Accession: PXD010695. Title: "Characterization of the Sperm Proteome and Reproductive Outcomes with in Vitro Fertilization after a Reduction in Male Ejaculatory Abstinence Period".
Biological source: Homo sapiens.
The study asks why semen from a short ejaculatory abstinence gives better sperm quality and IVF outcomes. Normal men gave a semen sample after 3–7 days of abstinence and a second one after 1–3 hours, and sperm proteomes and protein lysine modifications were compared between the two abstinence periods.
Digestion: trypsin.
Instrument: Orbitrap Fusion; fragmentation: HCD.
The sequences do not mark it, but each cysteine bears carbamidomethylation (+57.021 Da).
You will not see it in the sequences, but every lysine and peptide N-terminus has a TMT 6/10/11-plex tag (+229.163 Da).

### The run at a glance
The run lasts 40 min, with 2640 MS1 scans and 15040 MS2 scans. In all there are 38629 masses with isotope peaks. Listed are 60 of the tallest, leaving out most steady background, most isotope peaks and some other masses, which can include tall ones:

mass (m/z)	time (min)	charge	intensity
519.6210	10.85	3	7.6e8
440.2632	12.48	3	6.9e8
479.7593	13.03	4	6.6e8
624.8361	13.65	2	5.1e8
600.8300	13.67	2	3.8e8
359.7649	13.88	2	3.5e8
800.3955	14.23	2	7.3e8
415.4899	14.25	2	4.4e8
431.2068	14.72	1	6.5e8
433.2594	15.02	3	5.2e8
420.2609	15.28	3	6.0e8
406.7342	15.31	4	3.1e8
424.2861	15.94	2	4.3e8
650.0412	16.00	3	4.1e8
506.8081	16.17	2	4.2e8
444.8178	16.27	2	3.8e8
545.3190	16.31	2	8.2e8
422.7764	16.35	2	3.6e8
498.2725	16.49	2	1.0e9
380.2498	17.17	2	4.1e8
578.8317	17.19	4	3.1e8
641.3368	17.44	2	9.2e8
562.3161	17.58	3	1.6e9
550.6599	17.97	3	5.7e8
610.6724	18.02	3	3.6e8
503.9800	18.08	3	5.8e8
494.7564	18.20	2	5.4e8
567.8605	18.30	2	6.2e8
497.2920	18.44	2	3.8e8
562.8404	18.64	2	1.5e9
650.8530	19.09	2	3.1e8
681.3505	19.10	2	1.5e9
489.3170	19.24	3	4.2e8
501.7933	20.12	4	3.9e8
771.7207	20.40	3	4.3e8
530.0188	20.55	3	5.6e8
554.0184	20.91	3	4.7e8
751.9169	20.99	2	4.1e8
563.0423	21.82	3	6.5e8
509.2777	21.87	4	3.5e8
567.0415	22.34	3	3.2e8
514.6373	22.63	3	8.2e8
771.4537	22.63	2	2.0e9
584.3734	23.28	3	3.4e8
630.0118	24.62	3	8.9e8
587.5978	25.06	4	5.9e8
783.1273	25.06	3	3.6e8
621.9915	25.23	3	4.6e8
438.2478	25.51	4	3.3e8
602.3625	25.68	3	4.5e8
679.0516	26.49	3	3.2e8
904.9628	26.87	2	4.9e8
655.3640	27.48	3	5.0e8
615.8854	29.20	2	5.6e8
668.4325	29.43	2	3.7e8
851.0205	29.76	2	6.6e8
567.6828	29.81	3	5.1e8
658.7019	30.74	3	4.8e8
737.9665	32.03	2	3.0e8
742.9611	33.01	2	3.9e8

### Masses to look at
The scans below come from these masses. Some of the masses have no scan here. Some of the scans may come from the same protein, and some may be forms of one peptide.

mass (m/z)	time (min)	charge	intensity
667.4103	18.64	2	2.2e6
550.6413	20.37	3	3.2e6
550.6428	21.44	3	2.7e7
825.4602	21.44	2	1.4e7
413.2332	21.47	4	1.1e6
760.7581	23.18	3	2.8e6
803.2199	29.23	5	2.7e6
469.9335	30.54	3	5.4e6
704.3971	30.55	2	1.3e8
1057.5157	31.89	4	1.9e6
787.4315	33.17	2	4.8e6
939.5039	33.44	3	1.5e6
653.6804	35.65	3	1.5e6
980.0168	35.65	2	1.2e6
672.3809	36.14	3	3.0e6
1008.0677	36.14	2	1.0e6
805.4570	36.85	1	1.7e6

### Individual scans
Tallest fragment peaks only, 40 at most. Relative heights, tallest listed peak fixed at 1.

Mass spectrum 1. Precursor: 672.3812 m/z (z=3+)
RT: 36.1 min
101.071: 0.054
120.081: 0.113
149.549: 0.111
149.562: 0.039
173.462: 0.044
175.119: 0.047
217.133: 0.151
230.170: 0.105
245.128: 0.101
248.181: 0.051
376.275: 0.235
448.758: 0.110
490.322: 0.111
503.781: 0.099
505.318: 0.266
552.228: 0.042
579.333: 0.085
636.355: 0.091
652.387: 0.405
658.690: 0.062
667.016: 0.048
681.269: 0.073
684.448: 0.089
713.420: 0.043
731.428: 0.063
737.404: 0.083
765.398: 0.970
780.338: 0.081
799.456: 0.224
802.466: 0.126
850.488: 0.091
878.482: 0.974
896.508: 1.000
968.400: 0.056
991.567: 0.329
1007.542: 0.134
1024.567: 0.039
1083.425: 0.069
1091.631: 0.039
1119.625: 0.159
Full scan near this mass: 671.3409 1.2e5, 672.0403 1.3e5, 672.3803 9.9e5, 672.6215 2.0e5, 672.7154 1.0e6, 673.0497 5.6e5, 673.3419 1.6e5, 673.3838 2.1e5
Best candidate: TTFGELIQPFFEK
Probability correct: 99%
From: Adenylate kinase 8 (AK8, Q96MA6)
Interpreted peaks:
101.071: 0.054 [immonium Q]
120.081: 0.113 [immonium F]
149.549: 0.111 [n/a]
149.562: 0.039 [n/a]
173.462: 0.044 [n/a]
175.119: 0.047 [n/a]
217.133: 0.151 [PF-CO internal]
230.170: 0.105 [cleaved tag]
245.128: 0.101 [PF internal]
248.181: 0.051 [n/a]
376.275: 0.235 [y1]
448.758: 0.110 [y5++]
490.322: 0.111 [n/a]
503.781: 0.099 [y6-H2O++]
505.318: 0.266 [y2]
552.228: 0.042 [n/a]
579.333: 0.085 [b3]
636.355: 0.091 [b4]
652.387: 0.405 [y3]
658.690: 0.062 [n/a]
667.016: 0.048 [n/a]
681.269: 0.073 [n/a]
684.448: 0.089 [n/a]
713.420: 0.043 [n/a]
731.428: 0.063 [n/a]
737.404: 0.083 [a5]
765.398: 0.970 [b5]
780.338: 0.081 [n/a]
799.456: 0.224 [y4]
802.466: 0.126 [n/a]
850.488: 0.091 [a6]
878.482: 0.974 [b6]
896.508: 1.000 [y5]
968.400: 0.056 [n/a]
991.567: 0.329 [b7]
1007.542: 0.134 [y6-NH3]
1024.567: 0.039 [y6]
1083.425: 0.069 [n/a]
1091.631: 0.039 [a8]
1119.625: 0.159 [b8]

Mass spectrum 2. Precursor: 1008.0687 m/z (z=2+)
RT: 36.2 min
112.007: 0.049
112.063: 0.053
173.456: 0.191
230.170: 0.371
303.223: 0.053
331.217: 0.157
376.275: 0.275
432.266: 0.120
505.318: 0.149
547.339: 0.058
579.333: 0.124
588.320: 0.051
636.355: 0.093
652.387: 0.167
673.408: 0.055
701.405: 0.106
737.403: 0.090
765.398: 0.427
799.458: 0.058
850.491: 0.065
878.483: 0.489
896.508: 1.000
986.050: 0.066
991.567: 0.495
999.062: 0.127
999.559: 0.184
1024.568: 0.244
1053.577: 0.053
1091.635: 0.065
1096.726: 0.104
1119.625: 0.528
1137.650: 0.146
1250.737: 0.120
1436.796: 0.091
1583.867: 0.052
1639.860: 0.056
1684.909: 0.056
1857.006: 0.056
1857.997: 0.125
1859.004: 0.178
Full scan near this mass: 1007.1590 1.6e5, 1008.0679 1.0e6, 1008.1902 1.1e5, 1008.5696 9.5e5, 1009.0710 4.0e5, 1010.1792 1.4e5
Same neutral mass as scan 1, at another charge and at about the same time. Shared peaks include scan 1's b7, b8, y1, y2, y3, y4, y5 and y6.
Best candidate: TTFGELIQPFFEK
Probability correct: 99%
From: Adenylate kinase 8 (AK8, Q96MA6)
Interpreted peaks:
112.007: 0.049 [n/a]
112.063: 0.053 [n/a]
173.456: 0.191 [n/a]
230.170: 0.371 [cleaved tag]
303.223: 0.053 [a1]
331.217: 0.157 [b1]
376.275: 0.275 [y1]
432.266: 0.120 [b2]
505.318: 0.149 [y2]
547.339: 0.058 [n/a]
579.333: 0.124 [b3]
588.320: 0.051 [n/a]
636.355: 0.093 [b4]
652.387: 0.167 [y3]
673.408: 0.055 [n/a]
701.405: 0.106 [n/a]
737.403: 0.090 [a5]
765.398: 0.427 [b5]
799.458: 0.058 [y4]
850.491: 0.065 [a6]
878.483: 0.489 [b6]
896.508: 1.000 [y5]
986.050: 0.066 [n/a]
991.567: 0.495 [b7]
999.062: 0.127 [prec-H2O++]
999.559: 0.184 [prec-NH3++]
1024.568: 0.244 [y6]
1053.577: 0.053 [n/a]
1091.635: 0.065 [a8]
1096.726: 0.104 [n/a]
1119.625: 0.528 [b8]
1137.650: 0.146 [y7]
1250.737: 0.120 [y8]
1436.796: 0.091 [y10]
1583.867: 0.052 [y11]
1639.860: 0.056 [b12]
1684.909: 0.056 [y12]
1857.006: 0.056 [n/a]
1857.997: 0.125 [n/a]
1859.004: 0.178 [n/a]

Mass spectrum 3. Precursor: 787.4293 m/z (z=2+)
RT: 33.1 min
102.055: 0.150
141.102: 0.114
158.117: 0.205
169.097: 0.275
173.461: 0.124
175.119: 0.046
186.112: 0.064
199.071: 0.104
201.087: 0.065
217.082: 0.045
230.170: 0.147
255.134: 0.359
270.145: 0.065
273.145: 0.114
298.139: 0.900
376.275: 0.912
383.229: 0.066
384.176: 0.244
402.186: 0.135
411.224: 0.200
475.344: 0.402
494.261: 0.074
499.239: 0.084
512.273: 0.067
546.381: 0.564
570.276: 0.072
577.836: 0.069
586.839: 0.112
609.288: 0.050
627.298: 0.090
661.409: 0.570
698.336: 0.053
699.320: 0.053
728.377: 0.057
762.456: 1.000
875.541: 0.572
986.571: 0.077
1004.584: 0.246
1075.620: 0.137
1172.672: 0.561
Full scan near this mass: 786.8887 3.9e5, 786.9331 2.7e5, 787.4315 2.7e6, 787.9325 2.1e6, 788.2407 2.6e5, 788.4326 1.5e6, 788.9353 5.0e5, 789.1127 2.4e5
Best candidate: unassigned

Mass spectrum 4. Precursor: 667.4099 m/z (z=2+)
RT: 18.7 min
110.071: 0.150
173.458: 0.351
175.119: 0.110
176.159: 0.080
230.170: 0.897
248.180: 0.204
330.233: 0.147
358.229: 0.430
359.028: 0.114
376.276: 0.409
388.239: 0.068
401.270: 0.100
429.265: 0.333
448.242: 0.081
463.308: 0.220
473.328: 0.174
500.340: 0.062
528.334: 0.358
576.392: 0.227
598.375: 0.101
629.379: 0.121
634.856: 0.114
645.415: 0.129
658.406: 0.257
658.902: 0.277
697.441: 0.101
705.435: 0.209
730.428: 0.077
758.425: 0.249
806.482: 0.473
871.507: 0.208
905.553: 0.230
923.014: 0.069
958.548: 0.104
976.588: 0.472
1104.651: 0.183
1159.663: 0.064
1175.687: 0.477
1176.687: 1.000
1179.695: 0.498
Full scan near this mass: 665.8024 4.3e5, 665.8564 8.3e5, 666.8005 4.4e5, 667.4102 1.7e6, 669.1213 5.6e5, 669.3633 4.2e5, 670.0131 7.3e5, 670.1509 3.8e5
Best candidate: QAVTELSK
Probability correct: 99%
From: RNA polymerase II-associated protein 3 (RPAP3, Q9H6T3)
Interpreted peaks:
110.071: 0.150 [n/a]
173.458: 0.351 [n/a]
175.119: 0.110 [n/a]
176.159: 0.080 [n/a]
230.170: 0.897 [cleaved tag]
248.180: 0.204 [n/a]
330.233: 0.147 [a1]
358.229: 0.430 [b1]
359.028: 0.114 [n/a]
376.276: 0.409 [y1]
388.239: 0.068 [n/a]
401.270: 0.100 [a2]
429.265: 0.333 [b2]
448.242: 0.081 [n/a]
463.308: 0.220 [y2]
473.328: 0.174 [n/a]
500.340: 0.062 [a3]
528.334: 0.358 [b3]
576.392: 0.227 [y3]
598.375: 0.101 [n/a]
629.379: 0.121 [b4]
634.856: 0.114 [n/a]
645.415: 0.129 [n/a]
658.406: 0.257 [prec-H2O++]
658.902: 0.277 [prec-H2O++ isotope]
697.441: 0.101 [n/a]
705.435: 0.209 [y4]
730.428: 0.077 [a5]
758.425: 0.249 [b5]
806.482: 0.473 [y5]
871.507: 0.208 [b6]
905.553: 0.230 [y6]
923.014: 0.069 [n/a]
958.548: 0.104 [b7]
976.588: 0.472 [y7]
1104.651: 0.183 [n/a]
1159.663: 0.064 [n/a]
1175.687: 0.477 [n/a]
1176.687: 1.000 [n/a]
1179.695: 0.498 [n/a]

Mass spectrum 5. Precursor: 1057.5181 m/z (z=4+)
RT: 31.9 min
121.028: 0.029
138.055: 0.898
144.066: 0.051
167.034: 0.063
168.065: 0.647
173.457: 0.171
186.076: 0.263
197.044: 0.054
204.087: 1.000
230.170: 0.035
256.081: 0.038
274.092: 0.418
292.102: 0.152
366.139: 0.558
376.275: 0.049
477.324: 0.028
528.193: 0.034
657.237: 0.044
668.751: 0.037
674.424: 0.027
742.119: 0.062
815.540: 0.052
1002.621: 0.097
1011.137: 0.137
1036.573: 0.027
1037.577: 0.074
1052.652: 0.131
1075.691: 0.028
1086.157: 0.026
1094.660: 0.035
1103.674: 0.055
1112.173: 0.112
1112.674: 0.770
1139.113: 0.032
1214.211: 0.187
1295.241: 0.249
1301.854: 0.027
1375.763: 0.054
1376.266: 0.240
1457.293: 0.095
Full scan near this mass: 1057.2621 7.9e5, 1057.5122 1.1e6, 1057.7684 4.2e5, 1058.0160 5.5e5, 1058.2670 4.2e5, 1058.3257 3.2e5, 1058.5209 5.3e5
Best candidate: KLDFIILN(HexNAc4Hex5NeuAc2)ETK picked at isotope +1
Probability correct: 90%
From: Dipeptidyl peptidase 4 (DPP4, P27487)
Interpreted peaks:
121.028: 0.029 [n/a]
138.055: 0.898 [oxonium HexNAc fragment]
144.066: 0.051 [oxonium HexNAc fragment]
167.034: 0.063 [n/a]
168.065: 0.647 [oxonium HexNAc-2H2O]
173.457: 0.171 [n/a]
186.076: 0.263 [oxonium HexNAc-H2O]
197.044: 0.054 [n/a]
204.087: 1.000 [oxonium HexNAc]
230.170: 0.035 [cleaved tag]
256.081: 0.038 [n/a]
274.092: 0.418 [oxonium NeuAc-H2O]
292.102: 0.152 [oxonium NeuAc]
366.139: 0.558 [oxonium HexHexNAc]
376.275: 0.049 [y1]
477.324: 0.028 [y2]
528.193: 0.034 [oxonium Hex2HexNAc]
657.237: 0.044 [oxonium HexHexNAcNeuAc]
668.751: 0.037 [n/a]
674.424: 0.027 [Y0+++]
742.119: 0.062 [Y1+++]
815.540: 0.052 [b3]
1002.621: 0.097 [n/a]
1011.137: 0.137 [Y0++]
1036.573: 0.027 [n/a]
1037.577: 0.074 [n/a]
1052.652: 0.131 [n/a]
1075.691: 0.028 [b5]
1086.157: 0.026 [n/a]
1094.660: 0.035 [n/a]
1103.674: 0.055 [n/a]
1112.173: 0.112 [n/a]
1112.674: 0.770 [Y1++]
1139.113: 0.032 [n/a]
1214.211: 0.187 [Y2++]
1295.241: 0.249 [Y3++]
1301.854: 0.027 [b7]
1375.763: 0.054 [n/a]
1376.266: 0.240 [Y4++]
1457.293: 0.095 [Y5++]

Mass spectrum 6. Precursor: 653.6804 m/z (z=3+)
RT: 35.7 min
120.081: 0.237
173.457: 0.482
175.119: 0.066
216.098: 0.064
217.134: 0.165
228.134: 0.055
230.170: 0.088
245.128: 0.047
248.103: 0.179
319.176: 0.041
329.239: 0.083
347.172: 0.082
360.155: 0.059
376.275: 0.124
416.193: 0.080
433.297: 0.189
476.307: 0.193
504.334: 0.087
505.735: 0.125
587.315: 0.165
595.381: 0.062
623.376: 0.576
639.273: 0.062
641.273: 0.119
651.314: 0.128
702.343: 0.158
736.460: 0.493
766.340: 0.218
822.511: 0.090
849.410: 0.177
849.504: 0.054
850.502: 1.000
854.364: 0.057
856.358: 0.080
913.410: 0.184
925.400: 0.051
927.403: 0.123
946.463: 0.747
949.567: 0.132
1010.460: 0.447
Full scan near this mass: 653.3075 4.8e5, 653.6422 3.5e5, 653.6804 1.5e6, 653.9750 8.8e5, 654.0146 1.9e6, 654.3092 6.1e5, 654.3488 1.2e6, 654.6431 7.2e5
Best candidate: VFFLNVPFDSIM(ox)ER
Probability correct: 99%
From: Adenylate kinase 8 (AK8, Q96MA6)
Interpreted peaks:
120.081: 0.237 [immonium F]
173.457: 0.482 [n/a]
175.119: 0.066 [y1]
216.098: 0.064 [n/a]
217.134: 0.165 [PF-CO internal]
228.134: 0.055 [LN internal]
230.170: 0.088 [cleaved tag]
245.128: 0.047 [PF internal]
248.103: 0.179 [n/a]
319.176: 0.041 [n/a]
329.239: 0.083 [b1]
347.172: 0.082 [n/a]
360.155: 0.059 [PFD internal]
376.275: 0.124 [n/a]
416.193: 0.080 [n/a]
433.297: 0.189 [n/a]
476.307: 0.193 [b2]
504.334: 0.087 [n/a]
505.735: 0.125 [y8++]
587.315: 0.165 [y5-CH4SO]
595.381: 0.062 [a3]
623.376: 0.576 [b3]
639.273: 0.062 [n/a]
641.273: 0.119 [n/a]
651.314: 0.128 [y5]
702.343: 0.158 [y6-CH4SO]
736.460: 0.493 [b4]
766.340: 0.218 [y6]
822.511: 0.090 [a5]
849.410: 0.177 [y7-CH4SO]
849.504: 0.054 [n/a]
850.502: 1.000 [b5]
854.364: 0.057 [n/a]
856.358: 0.080 [n/a]
913.410: 0.184 [y7]
925.400: 0.051 [n/a]
927.403: 0.123 [n/a]
946.463: 0.747 [y8-CH4SO]
949.567: 0.132 [b6]
1010.460: 0.447 [y8]

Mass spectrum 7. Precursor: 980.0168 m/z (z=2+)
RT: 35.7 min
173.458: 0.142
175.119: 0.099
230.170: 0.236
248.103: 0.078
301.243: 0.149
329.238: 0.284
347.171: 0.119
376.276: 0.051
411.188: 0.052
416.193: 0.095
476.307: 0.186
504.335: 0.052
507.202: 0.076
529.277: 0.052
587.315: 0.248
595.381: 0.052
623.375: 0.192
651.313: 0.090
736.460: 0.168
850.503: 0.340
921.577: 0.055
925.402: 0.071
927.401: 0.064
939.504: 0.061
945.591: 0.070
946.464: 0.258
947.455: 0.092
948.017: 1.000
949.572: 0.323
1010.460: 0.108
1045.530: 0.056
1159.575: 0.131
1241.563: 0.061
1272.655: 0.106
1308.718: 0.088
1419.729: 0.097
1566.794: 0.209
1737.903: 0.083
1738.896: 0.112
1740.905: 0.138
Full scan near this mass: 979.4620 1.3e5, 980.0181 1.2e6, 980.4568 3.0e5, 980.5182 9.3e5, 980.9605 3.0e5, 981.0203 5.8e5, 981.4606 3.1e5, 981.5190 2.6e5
Same neutral mass as scan 6, at another charge and at about the same time. Recurring here: scan 6's b2, b3, b4, b5, b6, y1, y5 and y8.
Best candidate: VFFLNVPFDSIM(ox)ER
Probability correct: 99%
From: Adenylate kinase 8 (AK8, Q96MA6)
Interpreted peaks:
173.458: 0.142 [n/a]
175.119: 0.099 [y1]
230.170: 0.236 [cleaved tag]
248.103: 0.078 [n/a]
301.243: 0.149 [a1]
329.238: 0.284 [b1]
347.171: 0.119 [n/a]
376.276: 0.051 [n/a]
411.188: 0.052 [n/a]
416.193: 0.095 [n/a]
476.307: 0.186 [b2]
504.335: 0.052 [n/a]
507.202: 0.076 [n/a]
529.277: 0.052 [n/a]
587.315: 0.248 [y5-CH4SO]
595.381: 0.052 [a3]
623.375: 0.192 [b3]
651.313: 0.090 [y5]
736.460: 0.168 [b4]
850.503: 0.340 [b5]
921.577: 0.055 [a6]
925.402: 0.071 [n/a]
927.401: 0.064 [n/a]
939.504: 0.061 [n/a]
945.591: 0.070 [n/a]
946.464: 0.258 [y8-CH4SO]
947.455: 0.092 [n/a]
948.017: 1.000 [prec-CH4SO++]
949.572: 0.323 [b6]
1010.460: 0.108 [y8]
1045.530: 0.056 [y9-CH4SO]
1159.575: 0.131 [y10-CH4SO]
1241.563: 0.061 [n/a]
1272.655: 0.106 [y11-CH4SO]
1308.718: 0.088 [b9]
1419.729: 0.097 [y12-CH4SO]
1566.794: 0.209 [y13-CH4SO]
1737.903: 0.083 [n/a]
1738.896: 0.112 [n/a]
1740.905: 0.138 [n/a]

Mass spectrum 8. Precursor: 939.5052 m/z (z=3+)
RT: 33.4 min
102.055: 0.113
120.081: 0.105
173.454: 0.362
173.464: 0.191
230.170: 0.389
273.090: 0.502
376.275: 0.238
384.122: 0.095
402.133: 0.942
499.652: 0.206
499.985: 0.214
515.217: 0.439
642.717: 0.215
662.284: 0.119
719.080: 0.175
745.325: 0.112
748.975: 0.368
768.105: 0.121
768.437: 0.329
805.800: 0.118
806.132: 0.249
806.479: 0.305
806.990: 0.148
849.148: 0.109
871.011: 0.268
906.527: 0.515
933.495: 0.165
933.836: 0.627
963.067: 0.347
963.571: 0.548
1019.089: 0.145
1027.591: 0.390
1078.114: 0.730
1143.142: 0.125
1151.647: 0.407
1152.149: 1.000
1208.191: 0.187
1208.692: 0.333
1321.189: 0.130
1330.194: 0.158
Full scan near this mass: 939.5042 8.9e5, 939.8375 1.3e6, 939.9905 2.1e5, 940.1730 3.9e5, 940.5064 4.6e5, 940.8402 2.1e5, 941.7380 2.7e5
Best candidate: unknown

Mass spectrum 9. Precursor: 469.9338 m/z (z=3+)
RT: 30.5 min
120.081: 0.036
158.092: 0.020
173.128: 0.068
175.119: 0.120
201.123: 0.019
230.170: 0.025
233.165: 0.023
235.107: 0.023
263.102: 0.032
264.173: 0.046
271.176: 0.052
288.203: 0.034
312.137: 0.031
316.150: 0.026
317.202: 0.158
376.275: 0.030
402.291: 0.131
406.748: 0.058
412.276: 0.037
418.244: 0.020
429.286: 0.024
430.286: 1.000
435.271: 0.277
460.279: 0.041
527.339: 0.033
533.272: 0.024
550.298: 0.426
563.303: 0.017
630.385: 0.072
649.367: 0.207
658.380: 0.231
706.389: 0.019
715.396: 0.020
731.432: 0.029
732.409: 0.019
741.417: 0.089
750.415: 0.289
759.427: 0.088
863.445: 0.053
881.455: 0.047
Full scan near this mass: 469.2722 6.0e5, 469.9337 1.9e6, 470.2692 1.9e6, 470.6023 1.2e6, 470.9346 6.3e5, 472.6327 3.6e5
Best candidate: SIPMTVDFIR
Probability correct: 99%
From: Hypoxanthine-guanine phosphoribosyltransferase (HPRT1, P00492)
Interpreted peaks:
120.081: 0.036 [immonium F]
158.092: 0.020 [y1-NH3]
173.128: 0.068 [TV-CO internal]
175.119: 0.120 [y1]
201.123: 0.019 [TV internal]
230.170: 0.025 [cleaved tag]
233.165: 0.023 [n/a]
235.107: 0.023 [DF-CO internal]
263.102: 0.032 [DF internal]
264.173: 0.046 [n/a]
271.176: 0.052 [y2-NH3]
288.203: 0.034 [y2]
312.137: 0.031 [n/a]
316.150: 0.026 [TVD internal]
317.202: 0.158 [b1]
376.275: 0.030 [n/a]
402.291: 0.131 [a2]
406.748: 0.058 [n/a]
412.276: 0.037 [b2-H2O]
418.244: 0.020 [y3-NH3]
429.286: 0.024 [n/a]
430.286: 1.000 [b2]
435.271: 0.277 [y3]
460.279: 0.041 [n/a]
527.339: 0.033 [b3]
533.272: 0.024 [y4-NH3]
550.298: 0.426 [y4]
563.303: 0.017 [n/a]
630.385: 0.072 [a4]
649.367: 0.207 [y5]
658.380: 0.231 [b4]
706.389: 0.019 [n/a]
715.396: 0.020 [n/a]
731.432: 0.029 [a5]
732.409: 0.019 [y6-H2O]
741.417: 0.089 [b5-H2O]
750.415: 0.289 [y6]
759.427: 0.088 [b5]
863.445: 0.053 [y7-H2O]
881.455: 0.047 [y7]

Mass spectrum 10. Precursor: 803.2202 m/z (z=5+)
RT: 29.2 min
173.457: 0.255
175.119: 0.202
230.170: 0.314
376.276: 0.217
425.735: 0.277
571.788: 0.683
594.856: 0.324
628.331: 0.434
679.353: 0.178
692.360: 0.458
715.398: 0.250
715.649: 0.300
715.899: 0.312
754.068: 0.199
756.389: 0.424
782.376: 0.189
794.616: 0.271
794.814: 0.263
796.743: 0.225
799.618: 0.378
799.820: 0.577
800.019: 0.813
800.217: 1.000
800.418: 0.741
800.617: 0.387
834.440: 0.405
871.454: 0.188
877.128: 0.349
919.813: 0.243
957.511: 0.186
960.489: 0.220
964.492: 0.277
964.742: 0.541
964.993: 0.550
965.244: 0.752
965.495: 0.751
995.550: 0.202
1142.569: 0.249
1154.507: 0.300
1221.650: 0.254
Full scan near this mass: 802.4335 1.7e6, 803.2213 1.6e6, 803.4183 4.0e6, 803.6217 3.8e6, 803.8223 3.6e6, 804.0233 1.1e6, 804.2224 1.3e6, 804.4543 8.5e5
Best candidate: unassigned

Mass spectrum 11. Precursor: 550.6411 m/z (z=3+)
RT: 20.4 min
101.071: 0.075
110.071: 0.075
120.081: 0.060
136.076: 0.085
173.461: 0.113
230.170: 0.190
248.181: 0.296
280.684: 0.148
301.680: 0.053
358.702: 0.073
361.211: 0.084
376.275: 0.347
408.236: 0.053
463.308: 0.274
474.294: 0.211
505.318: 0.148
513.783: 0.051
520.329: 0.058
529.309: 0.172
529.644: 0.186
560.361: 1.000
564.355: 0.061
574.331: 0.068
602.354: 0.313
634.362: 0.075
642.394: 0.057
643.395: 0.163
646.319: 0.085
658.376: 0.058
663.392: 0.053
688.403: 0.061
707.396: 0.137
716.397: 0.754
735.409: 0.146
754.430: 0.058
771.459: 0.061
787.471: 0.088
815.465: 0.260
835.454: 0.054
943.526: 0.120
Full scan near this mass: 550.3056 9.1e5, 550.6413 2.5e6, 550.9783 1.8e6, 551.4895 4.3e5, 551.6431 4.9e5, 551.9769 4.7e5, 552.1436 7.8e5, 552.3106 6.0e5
Best candidate: MLQNVQM(ox)PSK
Probability correct: 99%
From: Dipeptidyl peptidase 4 (DPP4, P27487)
Interpreted peaks:
101.071: 0.075 [immonium Q]
110.071: 0.075 [n/a]
120.081: 0.060 [n/a]
136.076: 0.085 [n/a]
173.461: 0.113 [n/a]
230.170: 0.190 [cleaved tag]
248.181: 0.296 [n/a]
280.684: 0.148 [y3++]
301.680: 0.053 [n/a]
358.702: 0.073 [n/a]
361.211: 0.084 [b1]
376.275: 0.347 [y1]
408.236: 0.053 [n/a]
463.308: 0.274 [y2]
474.294: 0.211 [b2]
505.318: 0.148 [n/a]
513.783: 0.051 [n/a]
520.329: 0.058 [n/a]
529.309: 0.172 [prec-CH4SO+++]
529.644: 0.186 [prec-CH4SO+++ isotope]
560.361: 1.000 [y3]
564.355: 0.061 [n/a]
574.331: 0.068 [n/a]
602.354: 0.313 [b3]
634.362: 0.075 [n/a]
642.394: 0.057 [n/a]
643.395: 0.163 [y4-CH4SO]
646.319: 0.085 [n/a]
658.376: 0.058 [n/a]
663.392: 0.053 [n/a]
688.403: 0.061 [a4]
707.396: 0.137 [y4]
716.397: 0.754 [b4]
735.409: 0.146 [n/a]
754.430: 0.058 [n/a]
771.459: 0.061 [y5-CH4SO]
787.471: 0.088 [a5]
815.465: 0.260 [b5]
835.454: 0.054 [y5]
943.526: 0.120 [b6]

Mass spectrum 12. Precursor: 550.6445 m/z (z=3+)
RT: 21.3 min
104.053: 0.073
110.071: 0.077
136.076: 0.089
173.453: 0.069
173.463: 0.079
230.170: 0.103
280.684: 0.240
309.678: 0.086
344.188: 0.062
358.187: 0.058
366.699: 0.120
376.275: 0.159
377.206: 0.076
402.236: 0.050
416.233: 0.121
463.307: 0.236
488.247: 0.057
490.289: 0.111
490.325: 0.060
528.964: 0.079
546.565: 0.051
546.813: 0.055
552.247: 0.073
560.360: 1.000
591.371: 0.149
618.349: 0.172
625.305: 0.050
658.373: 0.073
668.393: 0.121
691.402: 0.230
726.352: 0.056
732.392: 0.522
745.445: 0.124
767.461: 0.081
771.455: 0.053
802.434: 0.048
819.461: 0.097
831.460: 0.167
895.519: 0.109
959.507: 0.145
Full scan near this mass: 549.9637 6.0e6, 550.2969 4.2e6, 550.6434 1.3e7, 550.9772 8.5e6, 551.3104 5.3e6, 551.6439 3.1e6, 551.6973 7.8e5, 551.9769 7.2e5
The same precursor as scan 11. A modification may sit on another residue here, which would move the fragments between the two sites. The peaks in common include that scan's y1, y2, y3 and y3++.
Best candidate: M(ox)LQNVQMPSK
Probability correct: 99%
From: Dipeptidyl peptidase 4 (DPP4, P27487)
Interpreted peaks:
104.053: 0.073 [immonium M]
110.071: 0.077 [n/a]
136.076: 0.089 [n/a]
173.453: 0.069 [n/a]
173.463: 0.079 [n/a]
230.170: 0.103 [cleaved tag]
280.684: 0.240 [y3++]
309.678: 0.086 [n/a]
344.188: 0.062 [n/a]
358.187: 0.058 [n/a]
366.699: 0.120 [n/a]
376.275: 0.159 [y1]
377.206: 0.076 [b1]
402.236: 0.050 [n/a]
416.233: 0.121 [n/a]
463.307: 0.236 [y2]
488.247: 0.057 [n/a]
490.289: 0.111 [b2]
490.325: 0.060 [n/a]
528.964: 0.079 [n/a]
546.565: 0.051 [n/a]
546.813: 0.055 [n/a]
552.247: 0.073 [n/a]
560.360: 1.000 [y3]
591.371: 0.149 [n/a]
618.349: 0.172 [b3]
625.305: 0.050 [n/a]
658.373: 0.073 [n/a]
668.393: 0.121 [b4-CH4SO]
691.402: 0.230 [y4]
726.352: 0.056 [n/a]
732.392: 0.522 [b4]
745.445: 0.124 [n/a]
767.461: 0.081 [b5-CH4SO]
771.455: 0.053 [n/a]
802.434: 0.048 [y5-NH3]
819.461: 0.097 [y5]
831.460: 0.167 [b5]
895.519: 0.109 [b6-CH4SO]
959.507: 0.145 [n/a]

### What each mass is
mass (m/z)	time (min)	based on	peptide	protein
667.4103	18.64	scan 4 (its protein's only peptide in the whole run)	QAVTELSK	RPAP3 (rests on one peptide)
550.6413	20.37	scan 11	MLQNVQM(ox)PSK	DPP4
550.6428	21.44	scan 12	M(ox)LQNVQMPSK	DPP4
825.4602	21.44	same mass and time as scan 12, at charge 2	M(ox)LQNVQMPSK	DPP4
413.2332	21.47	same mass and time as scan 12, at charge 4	M(ox)LQNVQMPSK	DPP4
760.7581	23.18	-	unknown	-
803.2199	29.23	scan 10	unknown	-
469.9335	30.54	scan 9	SIPMTVDFIR	HPRT1
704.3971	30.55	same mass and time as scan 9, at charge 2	SIPMTVDFIR	HPRT1
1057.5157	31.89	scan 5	KLDFIILN(HexNAc4Hex5NeuAc2)ETK picked at isotope +1	DPP4
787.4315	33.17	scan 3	unknown	-
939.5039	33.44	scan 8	unknown	-
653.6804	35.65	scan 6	VFFLNVPFDSIM(ox)ER	AK8
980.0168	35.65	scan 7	VFFLNVPFDSIM(ox)ER	AK8
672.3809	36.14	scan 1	TTFGELIQPFFEK	AK8
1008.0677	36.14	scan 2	TTFGELIQPFFEK	AK8
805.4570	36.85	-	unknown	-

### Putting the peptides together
- Scans 1, 2, 6 and 7: 2 peptides of Adenylate kinase 8 (AK8, Q96MA6). These scans cover residues 311-323 and 375-388 of its 479 residues.
- Scans 5, 11 and 12: 2 peptides of Dipeptidyl peptidase 4 (DPP4, P27487). These scans cover residues 503-523 of its 766 residues.